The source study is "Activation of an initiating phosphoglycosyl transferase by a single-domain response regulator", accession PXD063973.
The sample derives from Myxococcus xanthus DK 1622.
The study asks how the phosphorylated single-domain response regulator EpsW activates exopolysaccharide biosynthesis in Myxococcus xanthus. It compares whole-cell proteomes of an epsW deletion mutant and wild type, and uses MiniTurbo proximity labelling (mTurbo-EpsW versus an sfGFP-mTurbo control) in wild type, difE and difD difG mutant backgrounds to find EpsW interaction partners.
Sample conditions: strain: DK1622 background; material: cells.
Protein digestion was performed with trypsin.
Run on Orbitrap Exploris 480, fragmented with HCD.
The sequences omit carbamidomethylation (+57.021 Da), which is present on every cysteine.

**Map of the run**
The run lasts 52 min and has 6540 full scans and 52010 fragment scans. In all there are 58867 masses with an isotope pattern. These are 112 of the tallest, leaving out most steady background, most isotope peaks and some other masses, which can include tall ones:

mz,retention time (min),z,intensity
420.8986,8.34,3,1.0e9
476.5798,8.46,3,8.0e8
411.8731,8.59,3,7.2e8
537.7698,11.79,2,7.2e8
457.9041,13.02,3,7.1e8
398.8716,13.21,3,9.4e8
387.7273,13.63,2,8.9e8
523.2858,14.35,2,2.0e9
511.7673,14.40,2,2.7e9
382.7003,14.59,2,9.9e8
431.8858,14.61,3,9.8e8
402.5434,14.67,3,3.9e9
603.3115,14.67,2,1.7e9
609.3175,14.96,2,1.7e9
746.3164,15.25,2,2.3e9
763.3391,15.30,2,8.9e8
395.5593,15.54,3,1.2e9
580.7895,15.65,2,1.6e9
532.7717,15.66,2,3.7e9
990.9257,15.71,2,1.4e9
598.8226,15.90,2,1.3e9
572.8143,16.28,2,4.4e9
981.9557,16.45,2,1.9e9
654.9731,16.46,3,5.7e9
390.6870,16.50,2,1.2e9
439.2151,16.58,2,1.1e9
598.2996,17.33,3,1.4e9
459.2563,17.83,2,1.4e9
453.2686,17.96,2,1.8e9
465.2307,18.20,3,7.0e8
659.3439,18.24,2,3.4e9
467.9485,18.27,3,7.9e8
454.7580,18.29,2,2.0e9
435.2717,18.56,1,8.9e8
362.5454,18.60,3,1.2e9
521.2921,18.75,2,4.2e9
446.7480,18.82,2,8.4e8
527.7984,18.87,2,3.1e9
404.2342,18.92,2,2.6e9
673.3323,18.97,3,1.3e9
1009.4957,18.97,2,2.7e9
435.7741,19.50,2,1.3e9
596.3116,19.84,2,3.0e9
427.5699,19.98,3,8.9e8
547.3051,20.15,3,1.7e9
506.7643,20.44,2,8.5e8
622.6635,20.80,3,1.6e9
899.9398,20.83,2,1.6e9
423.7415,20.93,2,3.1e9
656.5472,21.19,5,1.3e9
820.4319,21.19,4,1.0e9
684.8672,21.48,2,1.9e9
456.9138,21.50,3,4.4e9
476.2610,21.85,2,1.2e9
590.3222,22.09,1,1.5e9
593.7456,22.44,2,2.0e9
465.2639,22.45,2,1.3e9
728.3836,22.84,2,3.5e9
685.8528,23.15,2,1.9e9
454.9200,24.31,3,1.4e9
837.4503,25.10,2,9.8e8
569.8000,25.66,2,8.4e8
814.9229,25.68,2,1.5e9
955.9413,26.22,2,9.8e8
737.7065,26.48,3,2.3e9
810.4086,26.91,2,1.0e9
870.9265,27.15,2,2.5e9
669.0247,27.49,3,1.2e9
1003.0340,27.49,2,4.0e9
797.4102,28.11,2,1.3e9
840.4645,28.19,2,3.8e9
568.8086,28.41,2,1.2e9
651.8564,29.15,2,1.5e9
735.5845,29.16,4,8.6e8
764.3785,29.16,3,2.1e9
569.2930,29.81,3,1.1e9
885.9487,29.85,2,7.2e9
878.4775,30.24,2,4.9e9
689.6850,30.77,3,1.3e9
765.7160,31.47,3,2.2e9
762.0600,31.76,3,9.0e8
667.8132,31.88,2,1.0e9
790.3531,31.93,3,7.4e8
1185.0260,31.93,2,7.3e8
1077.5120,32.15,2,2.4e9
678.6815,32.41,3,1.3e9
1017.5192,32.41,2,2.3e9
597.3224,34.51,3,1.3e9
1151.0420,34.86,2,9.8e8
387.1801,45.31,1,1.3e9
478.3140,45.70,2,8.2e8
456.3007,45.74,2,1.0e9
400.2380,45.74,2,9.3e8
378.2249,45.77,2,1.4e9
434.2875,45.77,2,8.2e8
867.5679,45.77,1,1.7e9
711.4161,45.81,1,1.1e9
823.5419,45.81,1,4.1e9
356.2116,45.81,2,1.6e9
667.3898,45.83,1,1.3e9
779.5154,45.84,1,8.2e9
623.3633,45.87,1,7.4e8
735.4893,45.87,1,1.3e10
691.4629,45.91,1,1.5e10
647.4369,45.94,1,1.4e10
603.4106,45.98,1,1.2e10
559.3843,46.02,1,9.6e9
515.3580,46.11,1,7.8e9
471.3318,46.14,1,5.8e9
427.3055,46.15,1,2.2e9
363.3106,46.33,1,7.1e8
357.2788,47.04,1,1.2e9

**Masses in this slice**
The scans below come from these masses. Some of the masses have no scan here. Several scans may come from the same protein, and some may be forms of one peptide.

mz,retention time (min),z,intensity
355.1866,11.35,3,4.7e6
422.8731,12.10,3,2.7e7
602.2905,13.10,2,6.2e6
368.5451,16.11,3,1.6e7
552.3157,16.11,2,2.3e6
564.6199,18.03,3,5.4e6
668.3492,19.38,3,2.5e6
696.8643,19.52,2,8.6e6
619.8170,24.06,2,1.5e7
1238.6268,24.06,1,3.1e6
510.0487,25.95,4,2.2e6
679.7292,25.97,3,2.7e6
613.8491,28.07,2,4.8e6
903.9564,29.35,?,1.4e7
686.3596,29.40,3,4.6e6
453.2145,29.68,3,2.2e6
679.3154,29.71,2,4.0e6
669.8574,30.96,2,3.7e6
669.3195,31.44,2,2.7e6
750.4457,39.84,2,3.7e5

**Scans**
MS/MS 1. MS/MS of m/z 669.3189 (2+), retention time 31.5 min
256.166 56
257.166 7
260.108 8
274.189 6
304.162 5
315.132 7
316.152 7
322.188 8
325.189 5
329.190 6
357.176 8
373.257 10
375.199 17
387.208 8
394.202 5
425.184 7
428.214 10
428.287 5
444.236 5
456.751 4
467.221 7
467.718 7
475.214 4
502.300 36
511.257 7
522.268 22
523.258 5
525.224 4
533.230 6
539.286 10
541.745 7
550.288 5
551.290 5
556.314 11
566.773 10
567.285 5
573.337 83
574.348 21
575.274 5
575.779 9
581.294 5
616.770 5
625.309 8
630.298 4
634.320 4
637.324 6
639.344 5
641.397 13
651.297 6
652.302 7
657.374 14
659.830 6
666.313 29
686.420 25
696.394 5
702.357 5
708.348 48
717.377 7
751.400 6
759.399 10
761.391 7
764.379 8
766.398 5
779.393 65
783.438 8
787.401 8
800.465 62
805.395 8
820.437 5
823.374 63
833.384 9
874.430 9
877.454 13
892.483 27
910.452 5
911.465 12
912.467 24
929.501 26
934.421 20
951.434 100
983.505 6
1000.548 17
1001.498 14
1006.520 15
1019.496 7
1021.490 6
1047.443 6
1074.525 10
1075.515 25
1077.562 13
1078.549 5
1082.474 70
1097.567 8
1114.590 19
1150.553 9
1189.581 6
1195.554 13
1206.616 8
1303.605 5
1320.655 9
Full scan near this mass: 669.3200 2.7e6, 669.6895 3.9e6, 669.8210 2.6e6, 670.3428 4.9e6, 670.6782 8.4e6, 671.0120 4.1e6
Peptide matches:
1) AALMQDWFAER, probability 0.99
Source protein: Serine/threonine kinase family protein (MXAN_0018, Q1DGC2)
Identified fragments: b3+ at 256.166, y2+ at 304.162, y3+ at 375.199, b4+ at 387.208, y4+ at 522.268, y8-NH3++ at 533.230, y8++ at 541.745, b6+ at 630.298, y5+ at 708.348, y6+ at 823.374, y7+ at 951.434, y8+ at 1082.474, y9+ at 1195.554

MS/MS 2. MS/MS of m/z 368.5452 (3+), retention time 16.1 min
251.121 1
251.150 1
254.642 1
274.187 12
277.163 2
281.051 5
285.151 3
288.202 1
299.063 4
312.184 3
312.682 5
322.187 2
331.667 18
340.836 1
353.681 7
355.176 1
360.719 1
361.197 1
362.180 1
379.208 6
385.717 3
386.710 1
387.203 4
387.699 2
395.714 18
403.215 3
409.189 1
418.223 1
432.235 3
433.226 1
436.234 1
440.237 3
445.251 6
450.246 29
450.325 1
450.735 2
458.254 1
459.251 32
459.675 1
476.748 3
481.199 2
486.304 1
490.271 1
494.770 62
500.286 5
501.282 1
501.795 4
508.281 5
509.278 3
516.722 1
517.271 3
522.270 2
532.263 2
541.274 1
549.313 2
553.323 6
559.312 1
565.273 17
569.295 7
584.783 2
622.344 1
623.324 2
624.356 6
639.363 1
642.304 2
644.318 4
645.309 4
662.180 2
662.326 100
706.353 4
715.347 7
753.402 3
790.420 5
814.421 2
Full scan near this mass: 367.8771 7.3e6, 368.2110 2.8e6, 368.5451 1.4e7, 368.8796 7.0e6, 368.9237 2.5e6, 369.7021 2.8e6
Peptide matches:
1) TLVKPDAGFR, probability 0.99
Source protein: Peptidase, S9B (Dipeptidyl peptidase IV) subfamily (MXAN_6038, Q1CZK0)
Identified fragments: y2+ at 322.187, y6++ at 331.667, y3-H2O+ at 361.197, y3-NH3+ at 362.180, y3+ at 379.208, y7-H2O++ at 386.710, y7-NH3++ at 387.203, y7++ at 395.714, y4-H2O+ at 432.235, y8++ at 445.251, y4+ at 450.246, y9++ at 501.795, y5+ at 565.273, y6-H2O+ at 644.318, y6+ at 662.326, y7+ at 790.420

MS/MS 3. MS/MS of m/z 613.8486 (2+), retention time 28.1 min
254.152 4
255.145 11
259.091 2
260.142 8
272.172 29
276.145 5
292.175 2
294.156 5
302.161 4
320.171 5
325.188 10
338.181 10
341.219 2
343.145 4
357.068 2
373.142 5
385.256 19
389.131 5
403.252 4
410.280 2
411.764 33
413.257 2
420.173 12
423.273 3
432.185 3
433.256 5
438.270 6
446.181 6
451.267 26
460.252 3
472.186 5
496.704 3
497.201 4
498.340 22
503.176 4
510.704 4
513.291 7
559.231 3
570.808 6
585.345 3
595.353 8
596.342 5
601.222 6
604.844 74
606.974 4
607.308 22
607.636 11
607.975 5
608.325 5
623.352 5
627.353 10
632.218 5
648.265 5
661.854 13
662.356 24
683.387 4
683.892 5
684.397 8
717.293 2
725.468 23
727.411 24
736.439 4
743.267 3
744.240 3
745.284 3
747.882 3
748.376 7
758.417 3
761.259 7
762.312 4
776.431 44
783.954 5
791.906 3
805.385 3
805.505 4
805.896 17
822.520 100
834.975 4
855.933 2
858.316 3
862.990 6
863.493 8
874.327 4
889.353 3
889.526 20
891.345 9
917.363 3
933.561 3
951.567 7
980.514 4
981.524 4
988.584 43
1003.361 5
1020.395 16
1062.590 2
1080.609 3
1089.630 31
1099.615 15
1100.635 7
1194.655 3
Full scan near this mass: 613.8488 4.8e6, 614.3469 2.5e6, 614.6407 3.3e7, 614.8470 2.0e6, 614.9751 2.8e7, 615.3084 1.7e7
Peptide matches:
1) HTVLPLDYLR, probability 0.99
Source protein: 3-oxoacyl-(Acyl-carrier-protein) synthase (MXAN_0853, Q1DE09)
Identified fragments: b3-H2O+ at 320.171, b3+ at 338.181, a4+ at 423.273, b4-H2O+ at 433.256, b4+ at 451.267, parent-H2O++ at 604.844, y5-NH3+ at 662.356, b7-H2O+ at 758.417, b7+ at 776.431, y8+ at 988.584, y9+ at 1089.630
Probably mixed in: MKCPMNEEPLNLIPR [z=3] - b2+ at 260.142, y2+ at 272.172, y3+ at 385.256, b3+ at 420.173, y4+ at 498.340, b5+ at 648.265, y6+ at 725.468, b6+ at 762.312, y7+ at 822.520, y8+ at 951.567, b8+ at 1020.395, y9+ at 1080.609, y10+ at 1194.655

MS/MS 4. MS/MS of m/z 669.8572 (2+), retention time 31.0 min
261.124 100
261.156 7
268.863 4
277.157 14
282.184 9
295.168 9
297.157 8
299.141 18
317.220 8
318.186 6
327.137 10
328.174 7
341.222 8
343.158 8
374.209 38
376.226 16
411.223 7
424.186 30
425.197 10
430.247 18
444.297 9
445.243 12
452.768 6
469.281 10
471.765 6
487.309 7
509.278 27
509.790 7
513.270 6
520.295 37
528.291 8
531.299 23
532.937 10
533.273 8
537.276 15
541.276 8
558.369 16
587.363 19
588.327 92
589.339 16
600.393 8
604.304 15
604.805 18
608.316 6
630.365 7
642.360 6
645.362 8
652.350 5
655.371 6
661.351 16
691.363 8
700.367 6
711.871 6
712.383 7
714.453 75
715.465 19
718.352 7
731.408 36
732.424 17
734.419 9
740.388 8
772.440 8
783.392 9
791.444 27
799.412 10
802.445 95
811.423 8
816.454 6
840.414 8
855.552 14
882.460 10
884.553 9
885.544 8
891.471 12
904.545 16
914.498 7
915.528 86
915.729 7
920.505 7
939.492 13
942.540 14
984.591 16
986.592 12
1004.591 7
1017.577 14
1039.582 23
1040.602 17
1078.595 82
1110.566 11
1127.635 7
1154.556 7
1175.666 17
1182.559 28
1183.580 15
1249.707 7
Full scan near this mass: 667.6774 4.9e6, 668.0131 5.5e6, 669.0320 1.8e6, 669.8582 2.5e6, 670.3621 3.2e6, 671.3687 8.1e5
Peptide matches:
1) YPYLATVTWPK, probability 0.99
Source protein: Peptidase, S9B (Dipeptidyl peptidase IV) subfamily (MXAN_6038, Q1CZK0)
Identified fragments: b2+ at 261.124, internal PYL at 374.209, b3+ at 424.186, y3+ at 430.247, internal PYLA at 445.243, a4+ at 509.278, y4+ at 531.299, b4+ at 537.276, y10++ at 588.327, b5+ at 608.316, y5+ at 630.365, internal PYLATV at 645.362, parent-NH3++ at 661.351, y6+ at 731.408, y7+ at 802.445, b8-H2O+ at 891.471, y8+ at 915.528, y9+ at 1078.595, y10+ at 1175.666

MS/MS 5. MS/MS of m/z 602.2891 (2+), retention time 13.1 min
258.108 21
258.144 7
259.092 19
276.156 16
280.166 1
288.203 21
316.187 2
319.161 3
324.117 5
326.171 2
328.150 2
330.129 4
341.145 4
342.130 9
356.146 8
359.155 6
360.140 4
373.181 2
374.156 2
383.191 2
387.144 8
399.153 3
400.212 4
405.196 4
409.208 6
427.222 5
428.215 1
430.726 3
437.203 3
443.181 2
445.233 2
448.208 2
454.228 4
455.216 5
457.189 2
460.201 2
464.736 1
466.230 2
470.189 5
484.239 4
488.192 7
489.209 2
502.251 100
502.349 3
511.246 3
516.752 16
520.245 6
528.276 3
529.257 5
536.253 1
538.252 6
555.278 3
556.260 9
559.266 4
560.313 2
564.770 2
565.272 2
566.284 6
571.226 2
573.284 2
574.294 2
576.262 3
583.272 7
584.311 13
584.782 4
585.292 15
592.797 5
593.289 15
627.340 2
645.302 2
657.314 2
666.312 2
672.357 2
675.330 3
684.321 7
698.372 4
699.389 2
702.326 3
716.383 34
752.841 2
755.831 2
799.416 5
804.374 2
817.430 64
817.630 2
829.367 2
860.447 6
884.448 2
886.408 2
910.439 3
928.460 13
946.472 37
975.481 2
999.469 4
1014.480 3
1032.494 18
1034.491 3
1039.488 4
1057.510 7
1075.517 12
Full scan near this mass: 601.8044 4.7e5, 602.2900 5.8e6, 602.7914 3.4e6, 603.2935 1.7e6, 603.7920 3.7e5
Peptide matches:
1) GAEETLTPEEK, probability 0.99
Source protein: Peptidase, S9B (Dipeptidyl peptidase IV) subfamily (MXAN_6038, Q1CZK0)
Identified fragments: b3+ at 258.108, y2-H2O+ at 258.144, internal EE at 259.092, y2+ at 276.156, internal TLT at 316.187, internal TPE at 328.150, internal AEE at 330.129, internal EET-H2O at 342.130, internal PEE at 356.146, a4+ at 359.155, internal EET at 360.140, b4+ at 387.144, y7-H2O++ at 400.212, y3+ at 405.196, internal TPEE at 457.189, a5+ at 460.201, y8-H2O++ at 464.736, b5-H2O+ at 470.189, y4-H2O+ at 484.239, b5+ at 488.192, y4+ at 502.251, y9-H2O++ at 529.257, y9++ at 538.252, y10-H2O++ at 564.770, y10-NH3++ at 565.272, b6-H2O+ at 583.272, y5-H2O+ at 585.292, parent-H2O++ at 593.289, b7-H2O+ at 684.321, y6-H2O+ at 698.372, b7+ at 702.326, y6+ at 716.383, y7-H2O+ at 799.416, y7+ at 817.430, y8-H2O+ at 928.460, y8+ at 946.472, y9-H2O+ at 1057.510, y9+ at 1075.517

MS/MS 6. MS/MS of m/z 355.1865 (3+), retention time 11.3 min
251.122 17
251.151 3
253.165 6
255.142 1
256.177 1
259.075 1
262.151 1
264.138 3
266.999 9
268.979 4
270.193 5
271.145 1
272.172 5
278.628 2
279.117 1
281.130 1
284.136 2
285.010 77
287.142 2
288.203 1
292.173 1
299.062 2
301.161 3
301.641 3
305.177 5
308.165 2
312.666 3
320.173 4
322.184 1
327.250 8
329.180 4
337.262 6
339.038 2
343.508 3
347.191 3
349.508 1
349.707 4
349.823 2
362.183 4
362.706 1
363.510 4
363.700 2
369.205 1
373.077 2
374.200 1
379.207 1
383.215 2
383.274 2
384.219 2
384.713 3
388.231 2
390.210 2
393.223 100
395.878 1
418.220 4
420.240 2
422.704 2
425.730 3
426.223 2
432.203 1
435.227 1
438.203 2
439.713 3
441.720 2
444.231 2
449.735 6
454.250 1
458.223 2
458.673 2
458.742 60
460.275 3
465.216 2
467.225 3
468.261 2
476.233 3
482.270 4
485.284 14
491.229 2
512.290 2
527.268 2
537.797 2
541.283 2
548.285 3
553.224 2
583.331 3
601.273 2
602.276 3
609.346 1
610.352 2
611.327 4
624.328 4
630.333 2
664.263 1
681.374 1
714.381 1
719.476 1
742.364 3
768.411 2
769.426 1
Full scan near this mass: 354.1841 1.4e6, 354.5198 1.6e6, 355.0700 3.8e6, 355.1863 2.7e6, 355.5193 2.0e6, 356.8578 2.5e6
Peptide matches:
1) FMSGRPGGVR, probability 0.98
Source protein: Peptidase, S9B (Dipeptidyl peptidase IV) subfamily (MXAN_6038, Q1CZK0)
Identified fragments: a2+ at 251.122, y2-H2O+ at 256.177, b2+ at 279.117, internal SGR at 301.161, parent-NH3+++ at 349.508, y7++ at 349.707, y8-H2O++ at 384.219, y8-NH3++ at 384.713, y4+ at 388.231, y8++ at 393.223, internal MSGR at 432.203, y9-H2O++ at 449.735, y9++ at 458.742, y5-NH3+ at 468.261, y5+ at 485.284, y7-NH3+ at 681.374, y8-NH3+ at 768.411

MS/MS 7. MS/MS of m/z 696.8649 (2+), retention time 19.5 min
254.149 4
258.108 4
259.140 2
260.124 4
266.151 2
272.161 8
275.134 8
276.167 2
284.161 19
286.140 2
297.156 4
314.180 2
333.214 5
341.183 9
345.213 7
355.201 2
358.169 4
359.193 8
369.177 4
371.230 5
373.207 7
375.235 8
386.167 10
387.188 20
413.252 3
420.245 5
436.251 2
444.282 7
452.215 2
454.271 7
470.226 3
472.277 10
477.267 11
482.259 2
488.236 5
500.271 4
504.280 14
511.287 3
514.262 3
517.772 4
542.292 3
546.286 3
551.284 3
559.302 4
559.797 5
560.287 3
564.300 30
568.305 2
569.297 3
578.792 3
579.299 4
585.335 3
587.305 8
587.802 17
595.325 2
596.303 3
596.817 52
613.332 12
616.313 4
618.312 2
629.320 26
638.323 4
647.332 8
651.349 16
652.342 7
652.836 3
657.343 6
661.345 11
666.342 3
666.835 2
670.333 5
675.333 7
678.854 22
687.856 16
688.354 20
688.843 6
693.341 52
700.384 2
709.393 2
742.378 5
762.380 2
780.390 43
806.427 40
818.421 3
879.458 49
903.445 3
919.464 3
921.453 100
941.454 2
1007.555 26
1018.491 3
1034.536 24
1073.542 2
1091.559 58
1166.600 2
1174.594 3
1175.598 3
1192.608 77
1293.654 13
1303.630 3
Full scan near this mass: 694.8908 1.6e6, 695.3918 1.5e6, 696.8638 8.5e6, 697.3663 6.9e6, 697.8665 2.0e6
Peptide matches:
1) VTTGLDIESGSVSK, probability 0.99
Source protein: Peptidase, S9B (Dipeptidyl peptidase IV) subfamily (MXAN_6038, Q1CZK0)
Identified fragments: internal TGL-H2O at 254.149, internal TTG at 260.124, internal TGL at 272.161, b3-H2O+ at 284.161, internal GLD at 286.140, y3+ at 333.214, b4-H2O+ at 341.183, b4+ at 359.193, internal TTGL at 373.207, internal TGLD at 387.188, y4+ at 420.245, a5+ at 444.282, b5-H2O+ at 454.271, b5+ at 472.277, y5+ at 477.267, y10++ at 517.772, y11++ at 546.286, y6+ at 564.300, b6-H2O+ at 569.297, b6+ at 587.305, y12-H2O++ at 587.802, y13-H2O++ at 638.323, y13++ at 647.332, y7-H2O+ at 675.333, parent-H2O++ at 687.856, parent-NH3++ at 688.354, y7+ at 693.341, b7+ at 700.384, y8+ at 806.427, y9-H2O+ at 903.445, y9+ at 921.453, y10+ at 1034.536, y11-H2O+ at 1073.542, y11+ at 1091.559, y12-H2O+ at 1174.594, y12-H2O+ 13C at 1175.598, y12+ at 1192.608, y13+ at 1293.654

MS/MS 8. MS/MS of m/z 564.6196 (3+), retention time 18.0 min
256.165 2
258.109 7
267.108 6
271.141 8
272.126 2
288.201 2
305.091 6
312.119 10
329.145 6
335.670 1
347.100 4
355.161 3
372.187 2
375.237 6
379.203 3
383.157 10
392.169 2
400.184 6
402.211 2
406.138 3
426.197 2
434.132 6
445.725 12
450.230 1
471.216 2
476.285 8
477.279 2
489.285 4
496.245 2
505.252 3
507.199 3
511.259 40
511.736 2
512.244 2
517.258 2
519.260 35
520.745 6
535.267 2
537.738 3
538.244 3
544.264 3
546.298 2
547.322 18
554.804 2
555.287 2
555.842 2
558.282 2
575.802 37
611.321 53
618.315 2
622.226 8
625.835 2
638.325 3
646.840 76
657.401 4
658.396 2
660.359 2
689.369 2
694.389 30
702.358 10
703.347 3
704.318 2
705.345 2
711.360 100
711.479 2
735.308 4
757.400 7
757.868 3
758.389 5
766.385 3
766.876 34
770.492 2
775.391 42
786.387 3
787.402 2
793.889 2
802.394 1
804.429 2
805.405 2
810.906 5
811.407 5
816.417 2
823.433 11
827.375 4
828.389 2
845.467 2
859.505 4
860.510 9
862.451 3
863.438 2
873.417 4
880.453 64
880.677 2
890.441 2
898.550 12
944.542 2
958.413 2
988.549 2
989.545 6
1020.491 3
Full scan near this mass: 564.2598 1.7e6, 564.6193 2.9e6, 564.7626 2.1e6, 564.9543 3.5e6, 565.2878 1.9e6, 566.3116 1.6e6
Peptide matches:
1) AAQEAALFSNAETGRR, probability 0.99
Source protein: 3-oxoacyl-(Acyl-carrier-protein) synthase (MXAN_0853, Q1DE09)
Identified fragments: internal AAL at 256.165, internal QE at 258.109, b3+ at 271.141, internal EAA at 272.126, internal AQE at 329.145, a4+ at 372.187, b4-NH3+ at 383.157, b4+ at 400.184, y7++ at 402.211, y8++ at 445.725, b5+ at 471.216, y4+ at 489.285, y9++ at 519.260, y10++ at 575.802, y11++ at 611.321, y12++ at 646.840, y6+ at 689.369, y13-H2O++ at 702.358, y13++ at 711.360, y14-H2O++ at 766.385, y14-NH3++ at 766.876, y14++ at 775.391, y7-NH3+ at 786.387, y15++ at 810.906, y15++ 13C at 811.407, y8-NH3+ at 873.417, y8+ at 890.441, y9-NH3+ at 1020.491

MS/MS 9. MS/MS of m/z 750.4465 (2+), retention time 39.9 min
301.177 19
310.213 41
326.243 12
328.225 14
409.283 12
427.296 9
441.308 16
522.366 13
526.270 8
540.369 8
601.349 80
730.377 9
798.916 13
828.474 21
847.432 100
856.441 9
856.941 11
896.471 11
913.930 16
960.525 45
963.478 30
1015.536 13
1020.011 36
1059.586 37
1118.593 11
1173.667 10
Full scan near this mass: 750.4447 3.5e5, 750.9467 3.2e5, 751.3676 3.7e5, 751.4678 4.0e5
Peptide matches:
1) LTLLVLPEAEVFR, probability 0.90
Source protein: Serine/threonine kinase family protein (MXAN_0018, Q1DGC2)
Identified fragments: b3-H2O+ at 310.213, internal LLV at 326.243, b3+ at 328.225, internal TLLV at 427.296, b4+ at 441.308, b5-H2O+ at 522.366, b5+ at 540.369, y7+ at 847.432, y8+ at 960.525, y9+ at 1059.586

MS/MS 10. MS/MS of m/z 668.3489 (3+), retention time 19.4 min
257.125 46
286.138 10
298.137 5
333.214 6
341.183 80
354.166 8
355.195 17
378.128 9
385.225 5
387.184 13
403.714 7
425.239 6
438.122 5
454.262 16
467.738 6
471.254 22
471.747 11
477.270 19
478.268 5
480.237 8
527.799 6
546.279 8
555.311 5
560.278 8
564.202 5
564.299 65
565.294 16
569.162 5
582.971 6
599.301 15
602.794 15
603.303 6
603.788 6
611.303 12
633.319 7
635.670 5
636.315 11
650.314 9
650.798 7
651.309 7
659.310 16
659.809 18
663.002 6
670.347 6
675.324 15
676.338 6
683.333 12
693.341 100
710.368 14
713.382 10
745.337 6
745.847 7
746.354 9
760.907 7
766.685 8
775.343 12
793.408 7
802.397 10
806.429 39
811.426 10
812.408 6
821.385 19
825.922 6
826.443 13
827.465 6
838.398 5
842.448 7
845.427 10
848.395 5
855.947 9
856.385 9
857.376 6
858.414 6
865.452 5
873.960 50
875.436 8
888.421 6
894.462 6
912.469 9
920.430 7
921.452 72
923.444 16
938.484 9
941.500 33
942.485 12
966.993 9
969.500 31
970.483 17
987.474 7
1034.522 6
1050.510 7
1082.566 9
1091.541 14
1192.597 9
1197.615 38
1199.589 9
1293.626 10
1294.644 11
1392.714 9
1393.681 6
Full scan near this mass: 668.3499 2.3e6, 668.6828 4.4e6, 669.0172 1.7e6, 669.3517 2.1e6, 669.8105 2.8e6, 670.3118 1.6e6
Against scan 7, the neutral mass is about 610.31 Da heavier. Shared peaks include scan 7's y7+, y8+, y9+, y10+, y11+, y11++, y12+ and y13+. Moved by the same mass: that scan's b4+ to 969.500 (b11+ here), b5+ to 1082.566 (b12+ here), b6+ to 1197.615 (b13+ here).
Peptide matches:
1) AGGAPEKVTTGLDIESGSVSK, probability 0.99
Source protein: Peptidase, S9B (Dipeptidyl peptidase IV) subfamily (MXAN_6038, Q1CZK0)
Identified fragments: b4+ at 257.125, internal GLD at 286.138, internal APE at 298.137, y3+ at 333.214, internal PEK at 355.195, internal TGLD at 387.184, y8++ at 403.714, internal PEKV at 454.262, y5+ at 477.270, y11++ at 546.279, internal PEKVT at 555.311, y6+ at 564.299, b13++ at 599.301, b7+ at 611.303, y7-H2O+ at 675.324, y7+ at 693.341, b8+ at 710.368, y15++ at 760.907, b9-H2O+ at 793.408, y8+ at 806.429, b9+ at 811.426, y17-NH3++ at 865.452, y17++ at 873.960, b10-H2O+ at 894.462, b10+ at 912.469, b20-NH3++ at 920.430, y9+ at 921.452, a11+ at 941.500, b11+ at 969.500, y10+ at 1034.522, b12+ at 1082.566, y11+ at 1091.541, y12+ at 1192.597, b13+ at 1197.615, y13+ at 1293.626, y14+ at 1392.714

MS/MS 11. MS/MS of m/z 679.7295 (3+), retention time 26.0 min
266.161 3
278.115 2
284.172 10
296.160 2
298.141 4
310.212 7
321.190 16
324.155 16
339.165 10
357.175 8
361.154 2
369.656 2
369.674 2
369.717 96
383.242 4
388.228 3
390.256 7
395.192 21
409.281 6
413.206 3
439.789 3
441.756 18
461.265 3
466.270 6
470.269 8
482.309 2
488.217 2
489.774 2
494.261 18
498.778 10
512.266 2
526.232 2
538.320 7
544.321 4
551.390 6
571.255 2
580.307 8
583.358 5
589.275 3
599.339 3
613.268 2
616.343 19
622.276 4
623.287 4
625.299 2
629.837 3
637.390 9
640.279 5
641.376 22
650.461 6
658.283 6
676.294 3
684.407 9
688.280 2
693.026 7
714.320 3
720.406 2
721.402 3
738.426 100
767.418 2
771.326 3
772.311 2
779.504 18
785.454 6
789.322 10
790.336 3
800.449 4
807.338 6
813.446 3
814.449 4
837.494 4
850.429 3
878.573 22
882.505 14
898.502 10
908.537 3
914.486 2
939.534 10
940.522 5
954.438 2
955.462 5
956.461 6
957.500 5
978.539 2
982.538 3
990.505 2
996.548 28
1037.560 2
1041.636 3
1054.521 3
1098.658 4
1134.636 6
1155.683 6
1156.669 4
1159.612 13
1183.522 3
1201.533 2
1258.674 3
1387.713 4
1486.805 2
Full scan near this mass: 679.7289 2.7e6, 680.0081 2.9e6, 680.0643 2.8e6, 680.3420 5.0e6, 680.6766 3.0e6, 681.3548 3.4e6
Peptide matches:
1) KLPVIVEVYGGPTTTVVHK, probability 0.99
Source protein: Peptidase, S9B (Dipeptidyl peptidase IV) subfamily (MXAN_6038, Q1CZK0)
Identified fragments: y2-H2O+ at 266.161, internal YGG at 278.115, y2+ at 284.172, internal LPV at 310.212, internal GPTT at 357.175, y3+ at 383.242, b7++ at 390.256, internal PVIV at 409.281, b8++ at 439.789, y8++ at 441.756, y9-H2O++ at 461.265, y9++ at 470.269, y4+ at 482.309, y10-H2O++ at 489.774, y10++ at 498.778, b5+ at 551.390, y11++ at 580.307, y5+ at 583.358, y17+++ at 599.339, y12++ at 629.837, internal PVIVEV at 637.390, b6+ at 650.461, y6+ at 684.407, b7+ at 779.504, y7+ at 785.454, y15++ at 800.449, b8+ at 878.573, y8+ at 882.505, y17++ at 898.502, y9+ at 939.534, y10-H2O+ at 978.539, y10+ at 996.548, b9+ at 1041.636, b10+ at 1098.658, b11+ at 1155.683, y11+ at 1159.612, y12+ at 1258.674, y13+ at 1387.713, y14+ at 1486.805

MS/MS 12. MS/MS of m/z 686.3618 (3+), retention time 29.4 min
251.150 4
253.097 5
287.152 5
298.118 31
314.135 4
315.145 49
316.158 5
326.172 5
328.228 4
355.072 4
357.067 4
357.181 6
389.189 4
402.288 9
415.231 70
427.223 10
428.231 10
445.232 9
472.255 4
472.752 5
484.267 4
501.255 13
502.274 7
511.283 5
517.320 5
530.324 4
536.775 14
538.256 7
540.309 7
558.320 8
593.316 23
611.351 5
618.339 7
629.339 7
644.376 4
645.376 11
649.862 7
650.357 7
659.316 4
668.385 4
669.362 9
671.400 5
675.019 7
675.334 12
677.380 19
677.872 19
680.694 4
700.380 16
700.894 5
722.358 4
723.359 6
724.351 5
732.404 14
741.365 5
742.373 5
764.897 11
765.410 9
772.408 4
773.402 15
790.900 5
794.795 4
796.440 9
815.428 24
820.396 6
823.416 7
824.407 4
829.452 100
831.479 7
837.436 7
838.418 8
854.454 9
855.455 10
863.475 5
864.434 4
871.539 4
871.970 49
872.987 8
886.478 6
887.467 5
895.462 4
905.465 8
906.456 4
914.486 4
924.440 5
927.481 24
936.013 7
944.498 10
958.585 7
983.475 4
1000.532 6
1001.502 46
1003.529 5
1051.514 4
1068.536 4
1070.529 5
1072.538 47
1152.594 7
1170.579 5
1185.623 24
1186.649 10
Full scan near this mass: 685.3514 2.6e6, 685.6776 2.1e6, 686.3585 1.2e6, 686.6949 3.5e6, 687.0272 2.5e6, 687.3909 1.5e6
Peptide matches:
1) WQLTETLLAGDPSGADKVR, probability 0.99
Source protein: 3-oxoacyl-(Acyl-carrier-protein) synthase (MXAN_0853, Q1DE09)
Identified fragments: a2+ at 287.152, b2-NH3+ at 298.118, b2+ at 315.145, internal LAGD at 357.181, y3+ at 402.288, y8++ at 415.231, b3+ at 428.231, internal LTET at 445.232, y9++ at 472.752, y10++ at 501.255, y11++ at 536.775, y12++ at 593.316, y6+ at 645.376, y13++ at 649.862, y13++ 13C at 650.357, parent-NH3+++ at 680.694, y14++ at 700.380, y7+ at 732.404, b6-H2O+ at 741.365, y15++ at 764.897, y16++ at 815.428, y8+ at 829.452, b7-H2O+ at 854.454, y17++ at 871.970, y18-NH3++ at 927.481, y18++ at 936.013, y9+ at 944.498, y10+ at 1001.502, y11+ at 1072.538, y12+ at 1185.623

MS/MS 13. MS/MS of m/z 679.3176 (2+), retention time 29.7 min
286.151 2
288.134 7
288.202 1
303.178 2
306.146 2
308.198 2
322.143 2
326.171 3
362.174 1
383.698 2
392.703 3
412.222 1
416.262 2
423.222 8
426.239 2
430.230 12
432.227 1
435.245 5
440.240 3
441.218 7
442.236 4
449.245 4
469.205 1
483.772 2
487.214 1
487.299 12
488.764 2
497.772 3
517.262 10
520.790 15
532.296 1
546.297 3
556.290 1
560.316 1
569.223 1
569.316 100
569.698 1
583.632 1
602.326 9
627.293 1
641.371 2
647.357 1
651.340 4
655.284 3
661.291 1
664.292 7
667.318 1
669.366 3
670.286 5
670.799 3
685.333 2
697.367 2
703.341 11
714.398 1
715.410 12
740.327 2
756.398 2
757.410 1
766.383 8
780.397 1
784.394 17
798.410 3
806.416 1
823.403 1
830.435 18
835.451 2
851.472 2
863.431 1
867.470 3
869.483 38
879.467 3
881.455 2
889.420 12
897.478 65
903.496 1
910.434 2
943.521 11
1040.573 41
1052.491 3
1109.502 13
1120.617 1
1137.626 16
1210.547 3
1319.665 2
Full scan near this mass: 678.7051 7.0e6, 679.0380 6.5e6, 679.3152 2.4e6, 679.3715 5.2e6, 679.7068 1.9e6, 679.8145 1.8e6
Peptide matches:
1) FTGYWWSPDAK, probability 0.90
Source protein: Peptidase, S9B (Dipeptidyl peptidase IV) subfamily (MXAN_6038, Q1CZK0)
Identified fragments: b3-H2O+ at 288.134, b3+ at 306.146, y4-H2O+ at 412.222, y4+ at 430.230, b4+ at 469.205, y5+ at 517.262, a5+ at 627.293, b5+ at 655.284, parent-NH3++ at 670.799, y6-H2O+ at 685.333, y6+ at 703.341, y7+ at 889.420, y8+ at 1052.491, y9+ at 1109.502, y10+ at 1210.547
Probably mixed in: VEGRPSASLPPLDLDALQR [z=3] - y2+ at 303.178, y3+ at 416.262, y4+ at 487.299, y5+ at 602.326, b7+ at 697.367, y6+ at 715.410, b8+ at 784.394, y7+ at 830.435, b9+ at 897.478, y8+ at 943.521, y9+ at 1040.573, y10+ at 1137.626

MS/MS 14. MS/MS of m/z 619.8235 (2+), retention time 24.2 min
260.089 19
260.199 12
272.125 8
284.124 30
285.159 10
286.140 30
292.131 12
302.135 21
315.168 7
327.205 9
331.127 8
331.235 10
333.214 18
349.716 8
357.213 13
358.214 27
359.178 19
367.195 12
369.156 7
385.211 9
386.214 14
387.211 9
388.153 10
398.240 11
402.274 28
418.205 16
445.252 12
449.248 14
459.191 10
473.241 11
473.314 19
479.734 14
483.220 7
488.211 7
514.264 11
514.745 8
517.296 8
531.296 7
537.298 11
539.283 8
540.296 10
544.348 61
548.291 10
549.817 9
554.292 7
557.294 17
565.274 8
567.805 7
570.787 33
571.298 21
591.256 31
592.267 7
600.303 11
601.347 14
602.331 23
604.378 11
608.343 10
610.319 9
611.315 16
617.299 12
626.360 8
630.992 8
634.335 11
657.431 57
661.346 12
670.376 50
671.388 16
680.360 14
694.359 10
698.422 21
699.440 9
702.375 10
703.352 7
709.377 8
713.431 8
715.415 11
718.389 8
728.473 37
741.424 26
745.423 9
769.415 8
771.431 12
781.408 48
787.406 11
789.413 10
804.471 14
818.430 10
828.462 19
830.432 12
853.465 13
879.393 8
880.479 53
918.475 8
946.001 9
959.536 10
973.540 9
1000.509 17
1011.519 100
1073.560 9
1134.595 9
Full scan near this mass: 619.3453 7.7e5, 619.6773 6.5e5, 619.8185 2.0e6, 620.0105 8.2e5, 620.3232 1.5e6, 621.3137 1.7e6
Peptide matches:
1) NIMVTYDGVVK, probability 0.99
Source protein: Serine/threonine kinase family protein (MXAN_0018, Q1DGC2)
Identified fragments: b3+ at 359.178, y4+ at 402.274, y5+ at 517.296, y10-NH3++ at 554.292, parent-NH3++ at 611.315, y6+ at 680.360, y7+ at 781.408, y8+ at 880.479, y9+ at 1011.519

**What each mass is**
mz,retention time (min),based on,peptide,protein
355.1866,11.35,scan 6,FMSGRPGGVR,"Peptidase, S9B (Dipeptidyl peptidase IV) subfamily (Q1CZK0)"
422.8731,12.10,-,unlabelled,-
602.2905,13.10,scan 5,GAEETLTPEEK,"Peptidase, S9B (Dipeptidyl peptidase IV) subfamily (Q1CZK0)"
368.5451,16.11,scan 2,TLVKPDAGFR,"Peptidase, S9B (Dipeptidyl peptidase IV) subfamily (Q1CZK0)"
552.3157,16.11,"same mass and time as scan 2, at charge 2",TLVKPDAGFR,"Peptidase, S9B (Dipeptidyl peptidase IV) subfamily (Q1CZK0)"
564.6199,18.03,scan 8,AAQEAALFSNAETGRR,3-oxoacyl-(Acyl-carrier-protein) synthase (Q1DE09)
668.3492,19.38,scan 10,AGGAPEKVTTGLDIESGSVSK,"Peptidase, S9B (Dipeptidyl peptidase IV) subfamily (Q1CZK0)"
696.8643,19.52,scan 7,VTTGLDIESGSVSK,"Peptidase, S9B (Dipeptidyl peptidase IV) subfamily (Q1CZK0)"
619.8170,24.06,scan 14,NIMVTYDGVVK,Serine/threonine kinase family protein (Q1DGC2)
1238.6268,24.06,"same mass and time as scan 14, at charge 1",NIMVTYDGVVK,Serine/threonine kinase family protein (Q1DGC2)
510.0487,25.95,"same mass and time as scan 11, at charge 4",KLPVIVEVYGGPTTTVVHK,"Peptidase, S9B (Dipeptidyl peptidase IV) subfamily (Q1CZK0)"
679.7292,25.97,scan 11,KLPVIVEVYGGPTTTVVHK,"Peptidase, S9B (Dipeptidyl peptidase IV) subfamily (Q1CZK0)"
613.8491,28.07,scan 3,HTVLPLDYLR,3-oxoacyl-(Acyl-carrier-protein) synthase (Q1DE09)
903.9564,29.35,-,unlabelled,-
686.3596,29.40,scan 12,WQLTETLLAGDPSGADKVR,3-oxoacyl-(Acyl-carrier-protein) synthase (Q1DE09)
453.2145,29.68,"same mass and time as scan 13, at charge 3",FTGYWWSPDAK,"Peptidase, S9B (Dipeptidyl peptidase IV) subfamily (Q1CZK0)"
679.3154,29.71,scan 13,FTGYWWSPDAK,"Peptidase, S9B (Dipeptidyl peptidase IV) subfamily (Q1CZK0)"
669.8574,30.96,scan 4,YPYLATVTWPK,"Peptidase, S9B (Dipeptidyl peptidase IV) subfamily (Q1CZK0)"
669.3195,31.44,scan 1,AALMQDWFAER,Serine/threonine kinase family protein (Q1DGC2)
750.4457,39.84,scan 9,LTLLVLPEAEVFR,Serine/threonine kinase family protein (Q1DGC2)

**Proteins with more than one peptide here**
- Scans 1, 9 and 14: 3 peptides of Serine/threonine kinase family protein (MXAN_0018, Q1DGC2). These scans cover residues 168-178, 311-321 and 502-514 of its 570 residues.
- Scans 2, 4, 5, 6, 7, 10, 11 and 13: 8 peptides of Peptidase, S9B (Dipeptidyl peptidase IV) subfamily (MXAN_6038, Q1CZK0). These scans cover residues 46-55, 99-109, 218-228, 292-302, 382-391, 421-441 and 510-528 of its 734 residues.
- Scans 3, 8 and 12: 3 peptides of 3-oxoacyl-(Acyl-carrier-protein) synthase (MXAN_0853, Q1DE09). These scans cover residues 42-51, 60-75 and 191-209 of its 334 residues.